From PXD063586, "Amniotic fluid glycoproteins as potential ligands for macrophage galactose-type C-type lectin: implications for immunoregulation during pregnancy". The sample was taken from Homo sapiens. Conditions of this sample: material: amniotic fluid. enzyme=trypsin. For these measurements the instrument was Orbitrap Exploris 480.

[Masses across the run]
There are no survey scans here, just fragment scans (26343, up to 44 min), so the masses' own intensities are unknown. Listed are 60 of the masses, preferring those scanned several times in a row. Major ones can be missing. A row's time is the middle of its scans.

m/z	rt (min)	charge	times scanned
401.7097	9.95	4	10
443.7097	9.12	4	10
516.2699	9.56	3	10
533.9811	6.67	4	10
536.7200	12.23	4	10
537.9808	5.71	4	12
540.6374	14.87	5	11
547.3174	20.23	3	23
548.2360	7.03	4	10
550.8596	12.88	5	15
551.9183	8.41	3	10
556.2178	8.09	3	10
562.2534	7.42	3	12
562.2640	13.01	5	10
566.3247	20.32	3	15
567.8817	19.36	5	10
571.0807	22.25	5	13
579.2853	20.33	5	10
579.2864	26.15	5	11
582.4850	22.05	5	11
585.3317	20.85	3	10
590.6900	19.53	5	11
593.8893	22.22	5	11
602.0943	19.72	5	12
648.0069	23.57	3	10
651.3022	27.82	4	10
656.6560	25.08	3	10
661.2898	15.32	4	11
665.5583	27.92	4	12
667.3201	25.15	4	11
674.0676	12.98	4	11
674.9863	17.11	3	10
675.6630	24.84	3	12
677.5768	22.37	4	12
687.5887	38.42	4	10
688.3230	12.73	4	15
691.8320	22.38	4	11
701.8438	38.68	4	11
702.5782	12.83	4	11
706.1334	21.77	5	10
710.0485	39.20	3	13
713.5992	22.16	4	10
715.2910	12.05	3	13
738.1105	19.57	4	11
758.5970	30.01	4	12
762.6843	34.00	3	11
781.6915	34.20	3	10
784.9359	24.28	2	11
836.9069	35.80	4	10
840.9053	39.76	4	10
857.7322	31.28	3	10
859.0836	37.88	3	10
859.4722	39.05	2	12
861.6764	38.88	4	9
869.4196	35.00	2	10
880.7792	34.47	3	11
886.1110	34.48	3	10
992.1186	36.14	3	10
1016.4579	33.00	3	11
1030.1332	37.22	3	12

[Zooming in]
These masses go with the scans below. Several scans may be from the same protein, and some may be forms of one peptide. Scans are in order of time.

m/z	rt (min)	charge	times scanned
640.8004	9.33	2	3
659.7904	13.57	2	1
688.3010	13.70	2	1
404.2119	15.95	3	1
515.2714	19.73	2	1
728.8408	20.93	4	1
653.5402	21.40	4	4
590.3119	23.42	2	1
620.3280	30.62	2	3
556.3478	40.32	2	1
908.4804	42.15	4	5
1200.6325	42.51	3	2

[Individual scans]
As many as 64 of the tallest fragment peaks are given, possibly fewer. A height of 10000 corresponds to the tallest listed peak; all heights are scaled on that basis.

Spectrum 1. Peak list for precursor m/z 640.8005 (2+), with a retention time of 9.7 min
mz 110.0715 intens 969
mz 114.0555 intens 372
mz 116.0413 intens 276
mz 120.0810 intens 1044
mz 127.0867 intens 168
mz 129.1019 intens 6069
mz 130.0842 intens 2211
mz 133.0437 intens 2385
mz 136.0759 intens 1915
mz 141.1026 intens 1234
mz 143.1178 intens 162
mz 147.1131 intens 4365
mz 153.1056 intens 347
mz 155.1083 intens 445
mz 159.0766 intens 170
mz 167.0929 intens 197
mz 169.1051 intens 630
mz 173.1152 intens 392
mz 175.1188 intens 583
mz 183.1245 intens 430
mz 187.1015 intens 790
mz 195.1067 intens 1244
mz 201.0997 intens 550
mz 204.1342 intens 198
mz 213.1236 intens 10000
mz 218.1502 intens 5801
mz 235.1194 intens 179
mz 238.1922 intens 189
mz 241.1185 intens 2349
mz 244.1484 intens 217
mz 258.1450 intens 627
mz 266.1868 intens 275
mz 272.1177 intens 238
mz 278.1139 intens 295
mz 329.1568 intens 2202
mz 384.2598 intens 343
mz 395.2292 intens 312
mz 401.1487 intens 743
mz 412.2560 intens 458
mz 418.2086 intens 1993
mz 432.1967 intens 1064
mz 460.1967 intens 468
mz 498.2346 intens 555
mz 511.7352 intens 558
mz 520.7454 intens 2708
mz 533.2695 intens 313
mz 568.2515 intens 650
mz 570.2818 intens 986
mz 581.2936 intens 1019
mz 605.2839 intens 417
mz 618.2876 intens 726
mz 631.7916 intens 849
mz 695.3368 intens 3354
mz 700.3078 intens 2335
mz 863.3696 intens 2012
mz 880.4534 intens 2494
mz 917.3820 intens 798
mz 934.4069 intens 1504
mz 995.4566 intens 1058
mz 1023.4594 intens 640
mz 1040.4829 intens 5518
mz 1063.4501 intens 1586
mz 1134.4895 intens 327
Possible peptides:
1. [Delta:H(2)C(2)]-DVC[Carbamidomethyl]KNYQEAK - fair
Peaks accounted for:
mz 110.0715 intens 969 "unknown"
mz 114.0555 intens 372 "a(1)"
mz 116.0413 intens 276 "unknown"
mz 120.0810 intens 1044 "unknown"
mz 127.0867 intens 168 "unknown"
mz 129.1019 intens 6069 "y(1)-18"
mz 130.0842 intens 2211 "y(1)-17"
mz 133.0437 intens 2385 "imm C(cam)"
mz 136.0759 intens 1915 "imm Y"
mz 141.1026 intens 1234 "unknown"
mz 143.1178 intens 162 "unknown"
mz 147.1131 intens 4365 "y(1)"
mz 153.1056 intens 347 "unknown"
mz 155.1083 intens 445 "unknown"
mz 159.0766 intens 170 "unknown"
mz 167.0929 intens 197 "unknown"
mz 169.1051 intens 630 "unknown"
mz 173.1152 intens 392 "unknown"
mz 175.1188 intens 583 "unknown"
mz 183.1245 intens 430 "unknown"
mz 187.1015 intens 790 "unknown"
mz 195.1067 intens 1244 "unknown"
mz 201.0997 intens 550 "unknown"
mz 204.1342 intens 198 "unknown"
mz 213.1236 intens 10000 "a(2)"
mz 218.1502 intens 5801 "y(2)"
mz 235.1194 intens 179 "unknown"
mz 238.1922 intens 189 "unknown"
mz 241.1185 intens 2349 "b(2)"
mz 244.1484 intens 217 "unknown"
mz 258.1450 intens 627 "unknown"
mz 266.1868 intens 275 "unknown"
mz 272.1177 intens 238 "unknown"
mz 278.1139 intens 295 "internal NY"
mz 329.1568 intens 2202 "unknown"
mz 384.2598 intens 343 "unknown"
mz 395.2292 intens 312 "unknown"
mz 401.1487 intens 743 "b(3)"
mz 412.2560 intens 458 "unknown"
mz 418.2086 intens 1993 "unknown"
mz 432.1967 intens 1064 "unknown"
mz 460.1967 intens 468 "unknown"
mz 498.2346 intens 555 "unknown"
mz 511.7352 intens 558 "y(8)-18^2"
mz 520.7454 intens 2708 "y(8)^2"
mz 533.2695 intens 313 "unknown"
mz 568.2515 intens 650 "unknown"
mz 570.2818 intens 986 "y(9)^2"
mz 581.2936 intens 1019 "unknown"
mz 605.2839 intens 417 "unknown"
mz 618.2876 intens 726 "unknown"
mz 631.7916 intens 849 "parent-18^2"
mz 695.3368 intens 3354 "unknown"
mz 700.3078 intens 2335 "unknown"
mz 863.3696 intens 2012 "unknown"
mz 880.4534 intens 2494 "y(7)"
mz 917.3820 intens 798 "b(7)-17"
mz 934.4069 intens 1504 "b(7)"
mz 995.4566 intens 1058 "unknown"
mz 1023.4594 intens 640 "y(8)-17"
mz 1040.4829 intens 5518 "y(8)"
mz 1063.4501 intens 1586 "b(8)"
mz 1134.4895 intens 327 "b(9)"

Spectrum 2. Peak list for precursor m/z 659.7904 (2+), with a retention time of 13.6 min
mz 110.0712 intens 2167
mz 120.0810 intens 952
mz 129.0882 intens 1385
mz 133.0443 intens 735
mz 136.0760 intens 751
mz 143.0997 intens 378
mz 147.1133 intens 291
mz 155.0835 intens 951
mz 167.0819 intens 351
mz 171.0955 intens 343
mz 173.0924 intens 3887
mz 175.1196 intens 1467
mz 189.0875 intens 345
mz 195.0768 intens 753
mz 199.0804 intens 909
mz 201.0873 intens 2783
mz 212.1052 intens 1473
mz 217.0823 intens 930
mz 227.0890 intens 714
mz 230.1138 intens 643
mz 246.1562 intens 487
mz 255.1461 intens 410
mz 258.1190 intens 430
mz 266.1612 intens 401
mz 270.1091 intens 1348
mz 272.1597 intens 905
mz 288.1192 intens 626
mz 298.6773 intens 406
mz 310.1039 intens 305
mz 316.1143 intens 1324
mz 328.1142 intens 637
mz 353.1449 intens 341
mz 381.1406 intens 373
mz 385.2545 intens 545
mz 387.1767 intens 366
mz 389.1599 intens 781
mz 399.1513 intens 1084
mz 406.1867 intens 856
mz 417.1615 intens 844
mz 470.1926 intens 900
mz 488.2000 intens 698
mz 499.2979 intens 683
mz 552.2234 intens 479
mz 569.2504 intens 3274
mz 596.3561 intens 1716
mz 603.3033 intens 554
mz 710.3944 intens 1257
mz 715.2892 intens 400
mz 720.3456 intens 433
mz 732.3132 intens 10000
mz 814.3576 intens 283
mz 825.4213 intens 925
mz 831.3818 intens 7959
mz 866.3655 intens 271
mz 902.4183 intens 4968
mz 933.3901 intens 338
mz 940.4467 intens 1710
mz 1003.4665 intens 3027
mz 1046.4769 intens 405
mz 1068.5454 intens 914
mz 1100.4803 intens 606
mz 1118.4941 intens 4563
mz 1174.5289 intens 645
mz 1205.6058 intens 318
Possible peptides:
1. AEDTAVYYC[Carbamidomethyl]AR - firm
Peaks accounted for:
mz 110.0712 intens 2167 "unknown"
mz 120.0810 intens 952 "unknown"
mz 129.0882 intens 1385 "unknown"
mz 133.0443 intens 735 "imm C(cam)"
mz 136.0760 intens 751 "imm Y"
mz 143.0997 intens 378 "unknown"
mz 147.1133 intens 291 "unknown"
mz 155.0835 intens 951 "unknown"
mz 167.0819 intens 351 "unknown"
mz 171.0955 intens 343 "unknown"
mz 173.0924 intens 3887 "a(2)"
mz 175.1196 intens 1467 "y(1)"
mz 189.0875 intens 345 "internal DT-28"
mz 195.0768 intens 753 "unknown"
mz 199.0804 intens 909 "unknown"
mz 201.0873 intens 2783 "b(2)"
mz 212.1052 intens 1473 "unknown"
mz 217.0823 intens 930 "internal DT"
mz 227.0890 intens 714 "unknown"
mz 230.1138 intens 643 "unknown"
mz 246.1562 intens 487 "y(2)"
mz 255.1461 intens 410 "unknown"
mz 258.1190 intens 430 "unknown"
mz 266.1612 intens 401 "unknown"
mz 270.1091 intens 1348 "unknown"
mz 272.1597 intens 905 "internal TAV"
mz 288.1192 intens 626 "a(3)"
mz 298.6773 intens 406 "unknown"
mz 310.1039 intens 305 "unknown"
mz 316.1143 intens 1324 "b(3)"
mz 328.1142 intens 637 "unknown"
mz 353.1449 intens 341 "unknown"
mz 381.1406 intens 373 "unknown"
mz 385.2545 intens 545 "unknown"
mz 387.1767 intens 366 "unknown"
mz 389.1599 intens 781 "y(3)-17"
mz 399.1513 intens 1084 "b(4)-18"
mz 406.1867 intens 856 "y(3)"
mz 417.1615 intens 844 "b(4)"
mz 470.1926 intens 900 "b(5)-18"
mz 488.2000 intens 698 "b(5)"
mz 499.2979 intens 683 "unknown"
mz 552.2234 intens 479 "y(4)-17"
mz 569.2504 intens 3274 "y(4)"
mz 596.3561 intens 1716 "unknown"
mz 603.3033 intens 554 "unknown"
mz 710.3944 intens 1257 "unknown"
mz 715.2892 intens 400 "y(5)-17"
mz 720.3456 intens 433 "unknown"
mz 732.3132 intens 10000 "y(5)"
mz 814.3576 intens 283 "y(6)-17"
mz 825.4213 intens 925 "unknown"
mz 831.3818 intens 7959 "y(6)"
mz 866.3655 intens 271 "unknown"
mz 902.4183 intens 4968 "y(7)"
mz 933.3901 intens 338 "unknown"
mz 940.4467 intens 1710 "unknown"
mz 1003.4665 intens 3027 "y(8)"
mz 1046.4769 intens 405 "unknown"
mz 1068.5454 intens 914 "unknown"
mz 1100.4803 intens 606 "y(9)-18"
mz 1118.4941 intens 4563 "y(9)"
mz 1174.5289 intens 645 "unknown"
mz 1205.6058 intens 318 "unknown"

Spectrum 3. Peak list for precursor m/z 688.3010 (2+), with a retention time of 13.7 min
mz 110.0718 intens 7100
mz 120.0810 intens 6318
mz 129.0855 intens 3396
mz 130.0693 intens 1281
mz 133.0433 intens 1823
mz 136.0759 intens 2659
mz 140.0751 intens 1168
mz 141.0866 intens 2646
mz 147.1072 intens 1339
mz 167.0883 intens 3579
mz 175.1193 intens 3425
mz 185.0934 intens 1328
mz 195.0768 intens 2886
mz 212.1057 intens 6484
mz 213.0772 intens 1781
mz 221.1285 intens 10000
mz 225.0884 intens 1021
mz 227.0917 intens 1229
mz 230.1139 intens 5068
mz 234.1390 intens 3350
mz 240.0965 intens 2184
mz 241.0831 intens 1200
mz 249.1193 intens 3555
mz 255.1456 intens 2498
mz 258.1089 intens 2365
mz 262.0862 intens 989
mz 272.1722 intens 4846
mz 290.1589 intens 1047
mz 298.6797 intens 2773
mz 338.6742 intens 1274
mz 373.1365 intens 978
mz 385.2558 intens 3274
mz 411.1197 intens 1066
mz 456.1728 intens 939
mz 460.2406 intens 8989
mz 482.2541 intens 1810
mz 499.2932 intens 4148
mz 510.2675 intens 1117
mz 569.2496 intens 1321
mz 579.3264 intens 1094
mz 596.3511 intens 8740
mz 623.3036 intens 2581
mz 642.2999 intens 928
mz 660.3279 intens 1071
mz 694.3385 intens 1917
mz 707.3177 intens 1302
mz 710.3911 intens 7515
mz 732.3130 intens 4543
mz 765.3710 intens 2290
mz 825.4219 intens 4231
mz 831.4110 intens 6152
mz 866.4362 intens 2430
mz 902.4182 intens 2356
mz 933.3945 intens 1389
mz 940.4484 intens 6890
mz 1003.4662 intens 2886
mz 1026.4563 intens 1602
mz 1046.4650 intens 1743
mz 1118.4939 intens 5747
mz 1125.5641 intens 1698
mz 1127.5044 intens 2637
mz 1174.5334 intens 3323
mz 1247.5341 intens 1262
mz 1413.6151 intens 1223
Against scan 2, this peptide measures about 57.02 Da heavier. Shared peaks include that scan's y(1), y(4), y(5), y(7), y(8) and y(9). Moved by the same mass: that scan's b(2) to 258.1089, b(3) to 373.1365.
Possible peptides:
1. [Carbamidomethyl]-AEDTAVYYC[Carbamidomethyl]AR - tentative
2. AE[Carbamidomethyl]DTAVYYC[Carbamidomethyl]AR - speculative
Same sequence; the site is what is uncertain.
Peaks accounted for (best match):
mz 110.0718 intens 7100 "unknown"
mz 120.0810 intens 6318 "unknown"
mz 129.0855 intens 3396 "unknown"
mz 130.0693 intens 1281 "unknown"
mz 133.0433 intens 1823 "imm C(cam)"
mz 136.0759 intens 2659 "imm Y"
mz 140.0751 intens 1168 "unknown"
mz 141.0866 intens 2646 "unknown"
mz 147.1072 intens 1339 "unknown"
mz 167.0883 intens 3579 "unknown"
mz 175.1193 intens 3425 "y(1)"
mz 185.0934 intens 1328 "unknown"
mz 195.0768 intens 2886 "unknown"
mz 212.1057 intens 6484 "unknown"
mz 213.0772 intens 1781 "unknown"
mz 221.1285 intens 10000 "unknown"
mz 225.0884 intens 1021 "unknown"
mz 227.0917 intens 1229 "unknown"
mz 230.1139 intens 5068 "a(2)"
mz 234.1390 intens 3350 "unknown"
mz 240.0965 intens 2184 "b(2)-18"
mz 241.0831 intens 1200 "unknown"
mz 249.1193 intens 3555 "unknown"
mz 255.1456 intens 2498 "unknown"
mz 258.1089 intens 2365 "b(2)"
mz 262.0862 intens 989 "unknown"
mz 272.1722 intens 4846 "unknown"
mz 290.1589 intens 1047 "unknown"
mz 298.6797 intens 2773 "unknown"
mz 338.6742 intens 1274 "unknown"
mz 373.1365 intens 978 "b(3)"
mz 385.2558 intens 3274 "unknown"
mz 411.1197 intens 1066 "unknown"
mz 456.1728 intens 939 "b(4)-18"
mz 460.2406 intens 8989 "unknown"
mz 482.2541 intens 1810 "unknown"
mz 499.2932 intens 4148 "unknown"
mz 510.2675 intens 1117 "unknown"
mz 569.2496 intens 1321 "y(4)"
mz 579.3264 intens 1094 "unknown"
mz 596.3511 intens 8740 "unknown"
mz 623.3036 intens 2581 "unknown"
mz 642.2999 intens 928 "unknown"
mz 660.3279 intens 1071 "unknown"
mz 694.3385 intens 1917 "unknown"
mz 707.3177 intens 1302 "unknown"
mz 710.3911 intens 7515 "unknown"
mz 732.3130 intens 4543 "y(5)"
mz 765.3710 intens 2290 "unknown"
mz 825.4219 intens 4231 "unknown"
mz 831.4110 intens 6152 "unknown"
mz 866.4362 intens 2430 "unknown"
mz 902.4182 intens 2356 "y(7)"
mz 933.3945 intens 1389 "unknown"
mz 940.4484 intens 6890 "unknown"
mz 1003.4662 intens 2886 "y(8)"
mz 1026.4563 intens 1602 "unknown"
mz 1046.4650 intens 1743 "unknown"
mz 1118.4939 intens 5747 "y(9)"
mz 1125.5641 intens 1698 "unknown"
mz 1127.5044 intens 2637 "unknown"
mz 1174.5334 intens 3323 "unknown"
mz 1247.5341 intens 1262 "y(10)"
mz 1413.6151 intens 1223 "unknown"

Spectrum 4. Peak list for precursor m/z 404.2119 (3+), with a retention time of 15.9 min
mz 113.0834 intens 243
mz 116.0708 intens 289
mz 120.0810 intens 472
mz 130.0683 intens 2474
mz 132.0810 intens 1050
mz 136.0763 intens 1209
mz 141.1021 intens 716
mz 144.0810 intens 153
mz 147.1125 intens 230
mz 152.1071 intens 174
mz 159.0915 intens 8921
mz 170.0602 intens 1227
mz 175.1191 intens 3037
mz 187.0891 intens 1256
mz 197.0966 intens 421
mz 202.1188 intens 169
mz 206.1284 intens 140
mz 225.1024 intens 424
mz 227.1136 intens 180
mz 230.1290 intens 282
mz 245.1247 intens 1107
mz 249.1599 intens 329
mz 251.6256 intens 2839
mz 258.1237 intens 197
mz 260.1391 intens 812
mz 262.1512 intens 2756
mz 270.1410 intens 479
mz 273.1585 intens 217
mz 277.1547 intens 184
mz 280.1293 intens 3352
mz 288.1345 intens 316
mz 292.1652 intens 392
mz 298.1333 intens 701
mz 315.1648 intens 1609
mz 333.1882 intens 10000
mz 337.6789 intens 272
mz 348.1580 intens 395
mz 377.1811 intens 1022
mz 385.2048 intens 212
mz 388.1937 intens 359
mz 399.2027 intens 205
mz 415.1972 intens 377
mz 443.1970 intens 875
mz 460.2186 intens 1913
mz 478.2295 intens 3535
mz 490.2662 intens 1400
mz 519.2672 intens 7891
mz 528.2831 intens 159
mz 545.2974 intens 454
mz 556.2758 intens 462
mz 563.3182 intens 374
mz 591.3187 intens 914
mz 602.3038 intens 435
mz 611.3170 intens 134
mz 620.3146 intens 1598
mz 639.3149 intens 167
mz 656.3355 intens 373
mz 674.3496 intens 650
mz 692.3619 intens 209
Possible peptides:
1. EK[Carbamidomethyl]YLTWASR - tentative
2. [Carbamidomethyl]-EKYLTWASR - speculative
3. E[Carbamidomethyl]KYLTWASR - speculative
Same sequence; the site is what is uncertain.
Peaks accounted for (best match):
mz 113.0834 intens 243 "unknown"
mz 116.0708 intens 289 "unknown"
mz 120.0810 intens 472 "unknown"
mz 130.0683 intens 2474 "unknown"
mz 132.0810 intens 1050 "unknown"
mz 136.0763 intens 1209 "imm Y"
mz 141.1021 intens 716 "unknown"
mz 144.0810 intens 153 "unknown"
mz 147.1125 intens 230 "unknown"
mz 152.1071 intens 174 "unknown"
mz 159.0915 intens 8921 "imm W"
mz 170.0602 intens 1227 "unknown"
mz 175.1191 intens 3037 "y(1)"
mz 187.0891 intens 1256 "unknown"
mz 197.0966 intens 421 "unknown"
mz 202.1188 intens 169 "unknown"
mz 206.1284 intens 140 "unknown"
mz 225.1024 intens 424 "unknown"
mz 227.1136 intens 180 "unknown"
mz 230.1290 intens 282 "internal WA-28"
mz 245.1247 intens 1107 "y(2)-17"
mz 249.1599 intens 329 "internal YL-28"
mz 251.6256 intens 2839 "y(4)-17^2"
mz 258.1237 intens 197 "internal WA"
mz 260.1391 intens 812 "y(4)^2"
mz 262.1512 intens 2756 "y(2)"
mz 270.1410 intens 479 "unknown"
mz 273.1585 intens 217 "unknown"
mz 277.1547 intens 184 "internal YL"
mz 280.1293 intens 3352 "unknown"
mz 288.1345 intens 316 "internal TW"
mz 292.1652 intens 392 "unknown"
mz 298.1333 intens 701 "unknown"
mz 315.1648 intens 1609 "b(2)"
mz 333.1882 intens 10000 "y(3)"
mz 337.6789 intens 272 "b(5)-18^2"
mz 348.1580 intens 395 "unknown"
mz 377.1811 intens 1022 "unknown"
mz 385.2048 intens 212 "unknown"
mz 388.1937 intens 359 "unknown"
mz 399.2027 intens 205 "unknown"
mz 415.1972 intens 377 "unknown"
mz 443.1970 intens 875 "unknown"
mz 460.2186 intens 1913 "b(3)-18"
mz 478.2295 intens 3535 "b(3)"
mz 490.2662 intens 1400 "unknown"
mz 519.2672 intens 7891 "y(4)"
mz 528.2831 intens 159 "unknown"
mz 545.2974 intens 454 "unknown"
mz 556.2758 intens 462 "unknown"
mz 563.3182 intens 374 "a(4)"
mz 591.3187 intens 914 "b(4)"
mz 602.3038 intens 435 "y(5)-18"
mz 611.3170 intens 134 "unknown"
mz 620.3146 intens 1598 "y(5)"
mz 639.3149 intens 167 "unknown"
mz 656.3355 intens 373 "unknown"
mz 674.3496 intens 650 "b(5)-18"
mz 692.3619 intens 209 "b(5)"

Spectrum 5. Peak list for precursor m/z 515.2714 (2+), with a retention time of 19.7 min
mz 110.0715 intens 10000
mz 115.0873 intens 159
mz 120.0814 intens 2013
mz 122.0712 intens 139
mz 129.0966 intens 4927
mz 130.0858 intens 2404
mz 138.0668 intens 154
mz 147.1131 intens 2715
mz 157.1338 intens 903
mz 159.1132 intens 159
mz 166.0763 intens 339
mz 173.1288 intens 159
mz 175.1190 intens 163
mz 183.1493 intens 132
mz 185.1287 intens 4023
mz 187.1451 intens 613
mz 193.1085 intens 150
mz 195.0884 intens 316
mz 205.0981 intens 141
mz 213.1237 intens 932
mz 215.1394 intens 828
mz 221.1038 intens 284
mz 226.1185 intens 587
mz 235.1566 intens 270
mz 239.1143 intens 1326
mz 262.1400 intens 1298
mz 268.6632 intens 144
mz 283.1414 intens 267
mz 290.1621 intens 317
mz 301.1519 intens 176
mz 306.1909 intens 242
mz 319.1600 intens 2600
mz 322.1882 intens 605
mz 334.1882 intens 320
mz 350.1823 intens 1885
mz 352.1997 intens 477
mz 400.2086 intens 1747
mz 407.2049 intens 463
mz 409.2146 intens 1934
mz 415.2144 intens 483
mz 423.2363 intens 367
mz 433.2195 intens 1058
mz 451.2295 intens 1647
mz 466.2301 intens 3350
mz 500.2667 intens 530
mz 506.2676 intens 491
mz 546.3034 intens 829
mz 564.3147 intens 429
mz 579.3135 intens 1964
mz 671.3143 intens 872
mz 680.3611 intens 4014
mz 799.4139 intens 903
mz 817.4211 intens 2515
Possible peptides:
1. ALHELGFKD - firm
Peaks accounted for:
mz 110.0715 intens 10000 "imm H"
mz 115.0873 intens 159 "unknown"
mz 120.0814 intens 2013 "imm F"
mz 122.0712 intens 139 "unknown"
mz 129.0966 intens 4927 "unknown"
mz 130.0858 intens 2404 "unknown"
mz 138.0668 intens 154 "unknown"
mz 147.1131 intens 2715 "unknown"
mz 157.1338 intens 903 "a(2)"
mz 159.1132 intens 159 "unknown"
mz 166.0763 intens 339 "unknown"
mz 173.1288 intens 159 "unknown"
mz 175.1190 intens 163 "unknown"
mz 183.1493 intens 132 "unknown"
mz 185.1287 intens 4023 "b(2)"
mz 187.1451 intens 613 "unknown"
mz 193.1085 intens 150 "unknown"
mz 195.0884 intens 316 "unknown"
mz 205.0981 intens 141 "internal GF"
mz 213.1237 intens 932 "unknown"
mz 215.1394 intens 828 "unknown"
mz 221.1038 intens 284 "unknown"
mz 226.1185 intens 587 "b(4)^2"
mz 235.1566 intens 270 "unknown"
mz 239.1143 intens 1326 "unknown"
mz 262.1400 intens 1298 "y(2)"
mz 268.6632 intens 144 "unknown"
mz 283.1414 intens 267 "unknown"
mz 290.1621 intens 317 "y(5)^2"
mz 301.1519 intens 176 "unknown"
mz 306.1909 intens 242 "unknown"
mz 319.1600 intens 2600 "unknown"
mz 322.1882 intens 605 "b(3)"
mz 334.1882 intens 320 "unknown"
mz 350.1823 intens 1885 "unknown"
mz 352.1997 intens 477 "unknown"
mz 400.2086 intens 1747 "unknown"
mz 407.2049 intens 463 "unknown"
mz 409.2146 intens 1934 "unknown"
mz 415.2144 intens 483 "unknown"
mz 423.2363 intens 367 "a(4)"
mz 433.2195 intens 1058 "b(4)-18"
mz 451.2295 intens 1647 "b(4)"
mz 466.2301 intens 3350 "y(4)"
mz 500.2667 intens 530 "unknown"
mz 506.2676 intens 491 "parent-18^2"
mz 546.3034 intens 829 "b(5)-18"
mz 564.3147 intens 429 "b(5)"
mz 579.3135 intens 1964 "y(5)"
mz 671.3143 intens 872 "unknown"
mz 680.3611 intens 4014 "unknown"
mz 799.4139 intens 903 "unknown"
mz 817.4211 intens 2515 "unknown"

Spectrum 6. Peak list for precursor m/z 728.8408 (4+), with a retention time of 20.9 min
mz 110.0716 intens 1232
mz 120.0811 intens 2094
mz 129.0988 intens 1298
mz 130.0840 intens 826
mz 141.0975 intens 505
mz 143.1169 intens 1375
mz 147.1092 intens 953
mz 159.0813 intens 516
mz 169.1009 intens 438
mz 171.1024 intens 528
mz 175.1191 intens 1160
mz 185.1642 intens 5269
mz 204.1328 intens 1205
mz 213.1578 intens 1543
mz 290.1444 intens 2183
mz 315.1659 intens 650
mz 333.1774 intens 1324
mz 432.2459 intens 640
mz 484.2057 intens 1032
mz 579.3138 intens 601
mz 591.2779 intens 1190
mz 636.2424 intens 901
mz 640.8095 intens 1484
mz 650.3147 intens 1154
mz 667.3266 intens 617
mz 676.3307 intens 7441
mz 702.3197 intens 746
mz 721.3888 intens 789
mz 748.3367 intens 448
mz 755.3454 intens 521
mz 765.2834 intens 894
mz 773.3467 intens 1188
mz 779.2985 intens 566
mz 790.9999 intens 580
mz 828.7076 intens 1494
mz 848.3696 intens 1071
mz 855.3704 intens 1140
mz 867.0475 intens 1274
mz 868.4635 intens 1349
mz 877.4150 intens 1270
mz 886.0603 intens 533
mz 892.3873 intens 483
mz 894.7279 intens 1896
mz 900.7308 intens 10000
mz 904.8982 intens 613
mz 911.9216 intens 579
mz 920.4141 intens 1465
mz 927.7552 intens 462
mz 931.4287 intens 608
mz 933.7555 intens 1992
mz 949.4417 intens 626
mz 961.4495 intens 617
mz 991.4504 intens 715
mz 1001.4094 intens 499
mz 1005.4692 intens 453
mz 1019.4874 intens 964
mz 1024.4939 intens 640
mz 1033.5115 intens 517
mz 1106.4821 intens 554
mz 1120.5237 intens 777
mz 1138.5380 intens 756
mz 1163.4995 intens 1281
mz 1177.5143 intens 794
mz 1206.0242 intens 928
Possible peptides: unidentified

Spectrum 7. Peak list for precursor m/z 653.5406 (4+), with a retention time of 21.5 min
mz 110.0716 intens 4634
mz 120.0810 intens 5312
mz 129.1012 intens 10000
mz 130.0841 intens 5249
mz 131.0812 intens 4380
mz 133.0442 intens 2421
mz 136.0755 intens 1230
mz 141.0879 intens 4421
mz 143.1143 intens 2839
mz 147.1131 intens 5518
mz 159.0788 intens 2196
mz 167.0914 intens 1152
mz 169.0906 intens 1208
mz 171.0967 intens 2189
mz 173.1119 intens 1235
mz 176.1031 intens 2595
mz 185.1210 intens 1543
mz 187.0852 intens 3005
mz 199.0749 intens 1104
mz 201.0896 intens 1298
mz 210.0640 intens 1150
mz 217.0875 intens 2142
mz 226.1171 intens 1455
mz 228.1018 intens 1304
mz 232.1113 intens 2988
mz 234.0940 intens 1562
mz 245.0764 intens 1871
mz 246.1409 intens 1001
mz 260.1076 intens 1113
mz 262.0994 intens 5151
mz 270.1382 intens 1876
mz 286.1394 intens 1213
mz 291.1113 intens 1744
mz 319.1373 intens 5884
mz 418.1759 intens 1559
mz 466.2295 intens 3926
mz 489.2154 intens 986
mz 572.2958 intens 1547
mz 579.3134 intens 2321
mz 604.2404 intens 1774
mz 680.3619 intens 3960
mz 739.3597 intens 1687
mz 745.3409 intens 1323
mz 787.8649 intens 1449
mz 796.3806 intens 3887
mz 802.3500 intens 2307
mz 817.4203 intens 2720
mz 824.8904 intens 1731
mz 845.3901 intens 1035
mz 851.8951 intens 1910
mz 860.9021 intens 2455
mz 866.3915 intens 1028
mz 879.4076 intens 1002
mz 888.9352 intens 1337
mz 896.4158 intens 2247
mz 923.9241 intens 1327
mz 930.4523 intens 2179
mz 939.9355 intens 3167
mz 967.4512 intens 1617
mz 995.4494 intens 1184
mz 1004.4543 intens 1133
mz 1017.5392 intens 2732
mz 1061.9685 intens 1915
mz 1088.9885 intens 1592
Possible peptides: unassigned

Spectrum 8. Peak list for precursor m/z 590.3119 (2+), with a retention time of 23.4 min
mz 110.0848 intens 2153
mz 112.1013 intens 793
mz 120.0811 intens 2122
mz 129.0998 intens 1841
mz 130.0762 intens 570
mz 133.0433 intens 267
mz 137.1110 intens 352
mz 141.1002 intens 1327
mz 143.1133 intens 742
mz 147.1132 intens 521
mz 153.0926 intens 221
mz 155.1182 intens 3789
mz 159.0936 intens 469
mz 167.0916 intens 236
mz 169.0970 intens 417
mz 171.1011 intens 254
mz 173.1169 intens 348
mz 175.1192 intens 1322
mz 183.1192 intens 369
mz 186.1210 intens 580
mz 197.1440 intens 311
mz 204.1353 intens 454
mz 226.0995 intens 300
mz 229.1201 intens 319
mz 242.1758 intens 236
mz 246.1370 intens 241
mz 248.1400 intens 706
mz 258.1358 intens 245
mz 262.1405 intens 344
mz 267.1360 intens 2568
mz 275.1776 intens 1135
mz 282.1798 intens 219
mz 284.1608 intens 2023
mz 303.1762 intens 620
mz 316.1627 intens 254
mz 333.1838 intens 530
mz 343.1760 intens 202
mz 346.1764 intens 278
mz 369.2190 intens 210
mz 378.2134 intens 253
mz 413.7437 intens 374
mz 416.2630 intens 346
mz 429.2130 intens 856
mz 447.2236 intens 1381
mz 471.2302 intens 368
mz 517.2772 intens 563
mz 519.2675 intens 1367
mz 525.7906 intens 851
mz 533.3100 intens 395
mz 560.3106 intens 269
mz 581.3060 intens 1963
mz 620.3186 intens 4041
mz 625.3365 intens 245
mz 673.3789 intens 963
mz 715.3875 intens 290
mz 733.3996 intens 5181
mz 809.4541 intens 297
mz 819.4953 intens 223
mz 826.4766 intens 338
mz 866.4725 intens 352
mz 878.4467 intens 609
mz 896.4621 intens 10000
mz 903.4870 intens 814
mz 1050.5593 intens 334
Possible peptides: no reliable match

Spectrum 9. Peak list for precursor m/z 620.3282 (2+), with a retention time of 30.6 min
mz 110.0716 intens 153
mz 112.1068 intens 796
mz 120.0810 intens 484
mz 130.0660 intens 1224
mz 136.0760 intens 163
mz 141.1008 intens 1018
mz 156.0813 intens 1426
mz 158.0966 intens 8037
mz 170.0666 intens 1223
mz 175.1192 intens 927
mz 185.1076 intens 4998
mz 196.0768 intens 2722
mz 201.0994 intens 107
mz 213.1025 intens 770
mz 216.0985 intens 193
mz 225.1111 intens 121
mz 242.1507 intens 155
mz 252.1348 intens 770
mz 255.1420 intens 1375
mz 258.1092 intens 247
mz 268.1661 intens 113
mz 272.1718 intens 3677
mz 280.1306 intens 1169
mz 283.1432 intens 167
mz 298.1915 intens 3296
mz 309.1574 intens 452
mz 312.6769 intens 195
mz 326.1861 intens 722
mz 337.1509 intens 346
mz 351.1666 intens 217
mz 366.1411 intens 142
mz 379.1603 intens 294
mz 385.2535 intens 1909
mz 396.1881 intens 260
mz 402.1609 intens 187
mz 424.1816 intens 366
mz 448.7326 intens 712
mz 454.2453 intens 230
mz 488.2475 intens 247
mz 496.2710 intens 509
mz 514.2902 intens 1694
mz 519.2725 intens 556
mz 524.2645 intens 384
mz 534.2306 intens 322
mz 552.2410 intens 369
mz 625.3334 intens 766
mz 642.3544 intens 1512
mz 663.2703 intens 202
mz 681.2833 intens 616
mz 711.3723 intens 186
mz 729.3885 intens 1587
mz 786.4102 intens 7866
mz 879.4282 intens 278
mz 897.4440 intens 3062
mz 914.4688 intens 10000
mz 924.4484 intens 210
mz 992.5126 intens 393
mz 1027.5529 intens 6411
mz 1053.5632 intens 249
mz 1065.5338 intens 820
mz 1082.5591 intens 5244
Possible peptides:
1. [Delta:H(2)C(2)]-WLQGSQELPR - fair
Peaks accounted for:
mz 110.0716 intens 153 "unknown"
mz 112.1068 intens 796 "unknown"
mz 120.0810 intens 484 "unknown"
mz 130.0660 intens 1224 "unknown"
mz 136.0760 intens 163 "unknown"
mz 141.1008 intens 1018 "unknown"
mz 156.0813 intens 1426 "unknown"
mz 158.0966 intens 8037 "unknown"
mz 170.0666 intens 1223 "unknown"
mz 175.1192 intens 927 "y(1)"
mz 185.1076 intens 4998 "a(1)"
mz 196.0768 intens 2722 "unknown"
mz 201.0994 intens 107 "unknown"
mz 213.1025 intens 770 "b(1)"
mz 216.0985 intens 193 "internal SQ"
mz 225.1111 intens 121 "unknown"
mz 242.1507 intens 155 "internal LQ"
mz 252.1348 intens 770 "unknown"
mz 255.1420 intens 1375 "y(2)-17"
mz 258.1092 intens 247 "internal QE"
mz 268.1661 intens 113 "unknown"
mz 272.1718 intens 3677 "y(2)"
mz 280.1306 intens 1169 "unknown"
mz 283.1432 intens 167 "unknown"
mz 298.1915 intens 3296 "a(2)"
mz 309.1574 intens 452 "unknown"
mz 312.6769 intens 195 "y(5)-18^2"
mz 326.1861 intens 722 "b(2)"
mz 337.1509 intens 346 "unknown"
mz 351.1666 intens 217 "unknown"
mz 366.1411 intens 142 "unknown"
mz 379.1603 intens 294 "unknown"
mz 385.2535 intens 1909 "y(3)"
mz 396.1881 intens 260 "unknown"
mz 402.1609 intens 187 "internal GSQE"
mz 424.1816 intens 366 "unknown"
mz 448.7326 intens 712 "y(8)-18^2"
mz 454.2453 intens 230 "b(3)"
mz 488.2475 intens 247 "unknown"
mz 496.2710 intens 509 "unknown"
mz 514.2902 intens 1694 "unknown"
mz 519.2725 intens 556 "unknown"
mz 524.2645 intens 384 "unknown"
mz 534.2306 intens 322 "unknown"
mz 552.2410 intens 369 "unknown"
mz 625.3334 intens 766 "y(5)-17"
mz 642.3544 intens 1512 "y(5)"
mz 663.2703 intens 202 "unknown"
mz 681.2833 intens 616 "unknown"
mz 711.3723 intens 186 "y(6)-18"
mz 729.3885 intens 1587 "y(6)"
mz 786.4102 intens 7866 "y(7)"
mz 879.4282 intens 278 "unknown"
mz 897.4440 intens 3062 "y(8)-17"
mz 914.4688 intens 10000 "y(8)"
mz 924.4484 intens 210 "unknown"
mz 992.5126 intens 393 "unknown"
mz 1027.5529 intens 6411 "y(9)"
mz 1053.5632 intens 249 "unknown"
mz 1065.5338 intens 820 "b(9)"
mz 1082.5591 intens 5244 "unknown"

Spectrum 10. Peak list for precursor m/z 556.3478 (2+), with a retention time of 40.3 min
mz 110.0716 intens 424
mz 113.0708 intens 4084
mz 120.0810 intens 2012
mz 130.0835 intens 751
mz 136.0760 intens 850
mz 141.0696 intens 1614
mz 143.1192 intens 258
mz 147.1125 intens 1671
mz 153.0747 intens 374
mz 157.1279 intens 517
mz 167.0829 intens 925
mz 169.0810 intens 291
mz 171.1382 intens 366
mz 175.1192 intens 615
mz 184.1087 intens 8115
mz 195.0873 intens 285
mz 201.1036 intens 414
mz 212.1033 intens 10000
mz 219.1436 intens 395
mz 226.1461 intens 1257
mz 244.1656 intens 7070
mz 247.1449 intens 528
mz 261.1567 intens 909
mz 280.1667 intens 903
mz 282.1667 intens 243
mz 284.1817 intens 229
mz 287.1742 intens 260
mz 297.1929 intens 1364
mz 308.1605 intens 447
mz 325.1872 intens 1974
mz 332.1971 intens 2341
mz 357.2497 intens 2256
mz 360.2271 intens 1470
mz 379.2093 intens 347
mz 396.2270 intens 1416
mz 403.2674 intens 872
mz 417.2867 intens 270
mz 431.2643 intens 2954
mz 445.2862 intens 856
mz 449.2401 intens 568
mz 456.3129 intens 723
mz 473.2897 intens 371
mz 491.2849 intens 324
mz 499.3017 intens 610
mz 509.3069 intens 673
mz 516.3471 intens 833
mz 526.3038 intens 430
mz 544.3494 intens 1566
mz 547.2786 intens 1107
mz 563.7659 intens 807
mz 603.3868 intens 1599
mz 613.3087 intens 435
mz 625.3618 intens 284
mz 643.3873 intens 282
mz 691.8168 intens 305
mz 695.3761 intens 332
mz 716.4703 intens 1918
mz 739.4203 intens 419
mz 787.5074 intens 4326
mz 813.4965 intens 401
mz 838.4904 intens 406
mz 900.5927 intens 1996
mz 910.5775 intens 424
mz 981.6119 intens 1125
Possible peptides:
1. [Delta:H(2)C(2)]-NALALFVLPK - good
Peaks accounted for:
mz 110.0716 intens 424 "unknown"
mz 113.0708 intens 4084 "a(1)"
mz 120.0810 intens 2012 "imm F"
mz 130.0835 intens 751 "unknown"
mz 136.0760 intens 850 "unknown"
mz 141.0696 intens 1614 "unknown"
mz 143.1192 intens 258 "unknown"
mz 147.1125 intens 1671 "y(1)"
mz 153.0747 intens 374 "unknown"
mz 157.1279 intens 517 "unknown"
mz 167.0829 intens 925 "unknown"
mz 169.0810 intens 291 "unknown"
mz 171.1382 intens 366 "unknown"
mz 175.1192 intens 615 "unknown"
mz 184.1087 intens 8115 "a(2)"
mz 195.0873 intens 285 "unknown"
mz 201.1036 intens 414 "unknown"
mz 212.1033 intens 10000 "b(2)"
mz 219.1436 intens 395 "unknown"
mz 226.1461 intens 1257 "unknown"
mz 244.1656 intens 7070 "y(2)"
mz 247.1449 intens 528 "internal FV"
mz 261.1567 intens 909 "unknown"
mz 280.1667 intens 903 "unknown"
mz 282.1667 intens 243 "unknown"
mz 284.1817 intens 229 "unknown"
mz 287.1742 intens 260 "unknown"
mz 297.1929 intens 1364 "a(3)"
mz 308.1605 intens 447 "b(3)-17"
mz 325.1872 intens 1974 "b(3)"
mz 332.1971 intens 2341 "internal ALF"
mz 357.2497 intens 2256 "y(3)"
mz 360.2271 intens 1470 "internal LFV"
mz 379.2093 intens 347 "unknown"
mz 396.2270 intens 1416 "b(4)"
mz 403.2674 intens 872 "unknown"
mz 417.2867 intens 270 "unknown"
mz 431.2643 intens 2954 "internal ALFV"
mz 445.2862 intens 856 "unknown"
mz 449.2401 intens 568 "unknown"
mz 456.3129 intens 723 "unknown"
mz 473.2897 intens 371 "unknown"
mz 491.2849 intens 324 "unknown"
mz 499.3017 intens 610 "unknown"
mz 509.3069 intens 673 "b(5)"
mz 516.3471 intens 833 "unknown"
mz 526.3038 intens 430 "unknown"
mz 544.3494 intens 1566 "unknown"
mz 547.2786 intens 1107 "unknown"
mz 563.7659 intens 807 "unknown"
mz 603.3868 intens 1599 "y(5)"
mz 613.3087 intens 435 "unknown"
mz 625.3618 intens 284 "unknown"
mz 643.3873 intens 282 "unknown"
mz 691.8168 intens 305 "unknown"
mz 695.3761 intens 332 "unknown"
mz 716.4703 intens 1918 "y(6)"
mz 739.4203 intens 419 "unknown"
mz 787.5074 intens 4326 "y(7)"
mz 813.4965 intens 401 "unknown"
mz 838.4904 intens 406 "unknown"
mz 900.5927 intens 1996 "y(8)"
mz 910.5775 intens 424 "unknown"
mz 981.6119 intens 1125 "unknown"

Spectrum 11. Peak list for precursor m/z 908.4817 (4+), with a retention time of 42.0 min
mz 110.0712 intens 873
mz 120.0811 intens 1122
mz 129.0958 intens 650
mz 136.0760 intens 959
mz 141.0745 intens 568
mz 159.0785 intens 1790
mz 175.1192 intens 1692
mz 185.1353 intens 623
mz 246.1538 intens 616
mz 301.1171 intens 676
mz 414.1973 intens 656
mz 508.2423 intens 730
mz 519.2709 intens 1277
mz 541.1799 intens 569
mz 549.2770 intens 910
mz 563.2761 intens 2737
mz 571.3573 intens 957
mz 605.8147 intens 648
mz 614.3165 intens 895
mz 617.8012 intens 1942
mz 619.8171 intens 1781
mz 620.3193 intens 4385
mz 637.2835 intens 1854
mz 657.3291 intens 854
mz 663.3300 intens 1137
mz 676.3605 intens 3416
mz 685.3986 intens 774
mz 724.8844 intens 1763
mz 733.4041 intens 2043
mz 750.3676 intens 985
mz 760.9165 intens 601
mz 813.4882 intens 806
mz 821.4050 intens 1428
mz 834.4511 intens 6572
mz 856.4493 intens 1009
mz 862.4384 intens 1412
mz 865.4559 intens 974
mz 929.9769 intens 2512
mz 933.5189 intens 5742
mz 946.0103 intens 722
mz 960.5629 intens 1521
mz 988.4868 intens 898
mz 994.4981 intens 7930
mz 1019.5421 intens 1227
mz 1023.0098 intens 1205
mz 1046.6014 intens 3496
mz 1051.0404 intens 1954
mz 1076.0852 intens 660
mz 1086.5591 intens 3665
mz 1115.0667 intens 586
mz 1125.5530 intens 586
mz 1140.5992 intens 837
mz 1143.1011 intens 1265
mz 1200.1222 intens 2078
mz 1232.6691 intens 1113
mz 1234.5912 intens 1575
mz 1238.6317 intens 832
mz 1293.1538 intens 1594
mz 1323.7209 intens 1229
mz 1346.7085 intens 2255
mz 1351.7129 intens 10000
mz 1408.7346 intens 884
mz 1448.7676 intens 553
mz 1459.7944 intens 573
Possible peptides:
1. SGNTFRPEVHLLPPPSEELALNE[Carbamidomethyl]LVTLTC[Carbamidomethyl]LAR - good
Peaks accounted for:
mz 110.0712 intens 873 "imm H"
mz 120.0811 intens 1122 "imm F"
mz 129.0958 intens 650 "unknown"
mz 136.0760 intens 959 "unknown"
mz 141.0745 intens 568 "unknown"
mz 159.0785 intens 1790 "unknown"
mz 175.1192 intens 1692 "y(1)"
mz 185.1353 intens 623 "unknown"
mz 246.1538 intens 616 "y(2)"
mz 301.1171 intens 676 "internal NE[Carbamidomethyl]"
mz 414.1973 intens 656 "internal LNE[Carbamidomethyl]"
mz 508.2423 intens 730 "internal PPPSE"
mz 519.2709 intens 1277 "y(4)"
mz 541.1799 intens 569 "unknown"
mz 549.2770 intens 910 "unknown"
mz 563.2761 intens 2737 "b(10)^2"
mz 571.3573 intens 957 "unknown"
mz 605.8147 intens 648 "unknown"
mz 614.3165 intens 895 "unknown"
mz 617.8012 intens 1942 "unknown"
mz 619.8171 intens 1781 "b(11)^2"
mz 620.3193 intens 4385 "y(5)"
mz 637.2835 intens 1854 "internal PPPSEE"
mz 657.3291 intens 854 "unknown"
mz 663.3300 intens 1137 "unknown"
mz 676.3605 intens 3416 "b(12)^2"
mz 685.3986 intens 774 "unknown"
mz 724.8844 intens 1763 "b(13)^2"
mz 733.4041 intens 2043 "y(6)"
mz 750.3676 intens 985 "unknown"
mz 760.9165 intens 601 "unknown"
mz 813.4882 intens 806 "unknown"
mz 821.4050 intens 1428 "unknown"
mz 834.4511 intens 6572 "y(7)"
mz 856.4493 intens 1009 "b(16)-18^2"
mz 862.4384 intens 1412 "b(23)^3"
mz 865.4559 intens 974 "b(16)^2"
mz 929.9769 intens 2512 "b(17)^2"
mz 933.5189 intens 5742 "y(8)"
mz 946.0103 intens 722 "unknown"
mz 960.5629 intens 1521 "unknown"
mz 988.4868 intens 898 "b(9)"
mz 994.4981 intens 7930 "b(18)^2"
mz 1019.5421 intens 1227 "unknown"
mz 1023.0098 intens 1205 "unknown"
mz 1046.6014 intens 3496 "y(9)"
mz 1051.0404 intens 1954 "b(19)^2"
mz 1076.0852 intens 660 "unknown"
mz 1086.5591 intens 3665 "b(20)^2"
mz 1115.0667 intens 586 "unknown"
mz 1125.5530 intens 586 "b(10)"
mz 1140.5992 intens 837 "y(20)^2"
mz 1143.1011 intens 1265 "b(21)^2"
mz 1200.1222 intens 2078 "b(22)^2"
mz 1232.6691 intens 1113 "y(10)"
mz 1234.5912 intens 1575 "unknown"
mz 1238.6317 intens 832 "b(11)"
mz 1293.1538 intens 1594 "b(23)^2"
mz 1323.7209 intens 1229 "a(12)"
mz 1346.7085 intens 2255 "y(11)"
mz 1351.7129 intens 10000 "b(12)"
mz 1408.7346 intens 884 "unknown"
mz 1448.7676 intens 553 "b(13)"
mz 1459.7944 intens 573 "y(12)"

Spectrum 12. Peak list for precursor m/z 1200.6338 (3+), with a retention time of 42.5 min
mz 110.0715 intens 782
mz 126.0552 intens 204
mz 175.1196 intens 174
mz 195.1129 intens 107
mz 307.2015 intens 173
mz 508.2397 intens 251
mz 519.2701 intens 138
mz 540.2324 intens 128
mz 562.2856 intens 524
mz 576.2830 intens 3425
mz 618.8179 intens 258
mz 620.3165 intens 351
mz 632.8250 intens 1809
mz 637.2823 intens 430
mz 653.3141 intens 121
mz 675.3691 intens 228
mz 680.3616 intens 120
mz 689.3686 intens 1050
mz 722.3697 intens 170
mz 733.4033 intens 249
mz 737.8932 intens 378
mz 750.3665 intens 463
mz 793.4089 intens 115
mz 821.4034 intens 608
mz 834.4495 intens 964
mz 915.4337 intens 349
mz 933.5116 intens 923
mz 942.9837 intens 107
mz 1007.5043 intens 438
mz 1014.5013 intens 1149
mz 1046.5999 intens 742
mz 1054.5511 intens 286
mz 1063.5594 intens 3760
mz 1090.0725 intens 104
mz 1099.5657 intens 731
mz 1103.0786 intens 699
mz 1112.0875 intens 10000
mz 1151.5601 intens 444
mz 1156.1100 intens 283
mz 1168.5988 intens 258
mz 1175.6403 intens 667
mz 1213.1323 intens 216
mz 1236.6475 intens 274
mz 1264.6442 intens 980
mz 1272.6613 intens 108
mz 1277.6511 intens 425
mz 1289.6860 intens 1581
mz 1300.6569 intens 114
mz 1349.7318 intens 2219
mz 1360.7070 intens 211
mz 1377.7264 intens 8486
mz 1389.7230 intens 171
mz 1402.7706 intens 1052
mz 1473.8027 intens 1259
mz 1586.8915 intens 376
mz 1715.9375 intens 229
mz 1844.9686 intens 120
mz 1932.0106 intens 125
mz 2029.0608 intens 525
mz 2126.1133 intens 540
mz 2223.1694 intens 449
Against scan 11, the neutral mass is about 31.02 Da lighter. Shared peaks include that scan's y(1), y(4), y(5), y(6), y(7), y(8) and y(9). Moved by the same mass, divided by the ion's charge: that scan's b(23)^2 to 1277.6511.
Possible peptides:
1. [Delta:H(2)C(2)]-SGNTFRPEVHLLPPPSEELALNELVTLTC[Carbamidomethyl]LAR - tentative
Peaks accounted for:
mz 110.0715 intens 782 "imm H"
mz 126.0552 intens 204 "unknown"
mz 175.1196 intens 174 "y(1)"
mz 195.1129 intens 107 "internal PP"
mz 307.2015 intens 173 "unknown"
mz 508.2397 intens 251 "internal PPPSE"
mz 519.2701 intens 138 "y(4)"
mz 540.2324 intens 128 "internal PPSEE"
mz 562.2856 intens 524 "unknown"
mz 576.2830 intens 3425 "b(10)^2"
mz 618.8179 intens 258 "unknown"
mz 620.3165 intens 351 "y(5)"
mz 632.8250 intens 1809 "b(11)^2"
mz 637.2823 intens 430 "internal PPPSEE"
mz 653.3141 intens 121 "internal PPSEEL"
mz 675.3691 intens 228 "unknown"
mz 680.3616 intens 120 "b(12)-18^2"
mz 689.3686 intens 1050 "b(12)^2"
mz 722.3697 intens 170 "unknown"
mz 733.4033 intens 249 "y(6)"
mz 737.8932 intens 378 "b(13)^2"
mz 750.3665 intens 463 "unknown"
mz 793.4089 intens 115 "unknown"
mz 821.4034 intens 608 "unknown"
mz 834.4495 intens 964 "y(7)"
mz 915.4337 intens 349 "b(8)"
mz 933.5116 intens 923 "y(8)"
mz 942.9837 intens 107 "b(17)^2"
mz 1007.5043 intens 438 "b(18)^2"
mz 1014.5013 intens 1149 "b(9)"
mz 1046.5999 intens 742 "y(9)"
mz 1054.5511 intens 286 "y(19)-18^2"
mz 1063.5594 intens 3760 "y(19)^2"
mz 1090.0725 intens 104 "unknown"
mz 1099.5657 intens 731 "b(20)^2"
mz 1103.0786 intens 699 "y(20)-18^2"
mz 1112.0875 intens 10000 "y(20)^2"
mz 1151.5601 intens 444 "b(10)"
mz 1156.1100 intens 283 "b(21)^2"
mz 1168.5988 intens 258 "unknown"
mz 1175.6403 intens 667 "y(10)"
mz 1213.1323 intens 216 "b(22)^2"
mz 1236.6475 intens 274 "a(11)"
mz 1264.6442 intens 980 "b(11)"
mz 1272.6613 intens 108 "y(11)-17"
mz 1277.6511 intens 425 "b(23)^2"
mz 1289.6860 intens 1581 "y(11)"
mz 1300.6569 intens 114 "unknown"
mz 1349.7318 intens 2219 "a(12)"
mz 1360.7070 intens 211 "b(12)-17"
mz 1377.7264 intens 8486 "b(12)"
mz 1389.7230 intens 171 "unknown"
mz 1402.7706 intens 1052 "y(12)"
mz 1473.8027 intens 1259 "y(13)"
mz 1586.8915 intens 376 "y(14)"
mz 1715.9375 intens 229 "y(15)"
mz 1844.9686 intens 120 "y(16)"
mz 1932.0106 intens 125 "y(17)"
mz 2029.0608 intens 525 "y(18)"
mz 2126.1133 intens 540 "y(19)"
mz 2223.1694 intens 449 "y(20)"

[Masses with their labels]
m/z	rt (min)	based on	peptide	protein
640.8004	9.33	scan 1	[Delta:H(2)C(2)]-DVC[Carbamidomethyl]KNYQEAK (uncertain)	ALB of Bos taurus, a contaminant, if the peptide is right
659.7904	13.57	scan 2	AEDTAVYYC[Carbamidomethyl]AR	Immunoglobulin alpha-2 heavy chain (P0DOX2) (or a close relative)
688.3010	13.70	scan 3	[Carbamidomethyl]-AEDTAVYYC[Carbamidomethyl]AR (uncertain)	Immunoglobulin alpha-2 heavy chain (P0DOX2) (or a close relative), if the peptide is right
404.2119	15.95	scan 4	EK[Carbamidomethyl]YLTWASR (only a guess)	Immunoglobulin alpha-2 heavy chain (P0DOX2) (or a close relative), if the peptide is right
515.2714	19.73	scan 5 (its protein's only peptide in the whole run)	ALHELGFKD	USP34 (rests on one peptide)
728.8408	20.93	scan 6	not assigned	-
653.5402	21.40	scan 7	not assigned	-
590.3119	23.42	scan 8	not assigned	-
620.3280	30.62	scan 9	[Delta:H(2)C(2)]-WLQGSQELPR (uncertain)	Immunoglobulin alpha-2 heavy chain (P0DOX2) (or a close relative), if the peptide is right
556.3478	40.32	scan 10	[Delta:H(2)C(2)]-NALALFVLPK	SERPINA7
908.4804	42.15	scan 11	SGNTFRPEVHLLPPPSEELALNE[Carbamidomethyl]LVTLTC[Carbamidomethyl]LAR	Immunoglobulin alpha-2 heavy chain (P0DOX2) (or a close relative)
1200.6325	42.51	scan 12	[Delta:H(2)C(2)]-SGNTFRPEVHLLPPPSEELALNELVTLTC[Carbamidomethyl]LAR (uncertain)	Immunoglobulin alpha-2 heavy chain (P0DOX2) (or a close relative), if the peptide is right

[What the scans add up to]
- Scans 2 and 11: 2 peptides of Immunoglobulin alpha-2 heavy chain (P0DOX2). These scans cover residues 87-97 and 324-355 of its 455 residues. Each could also come from a close relative. Scans 3, 4, 9 and 12 may belong here too.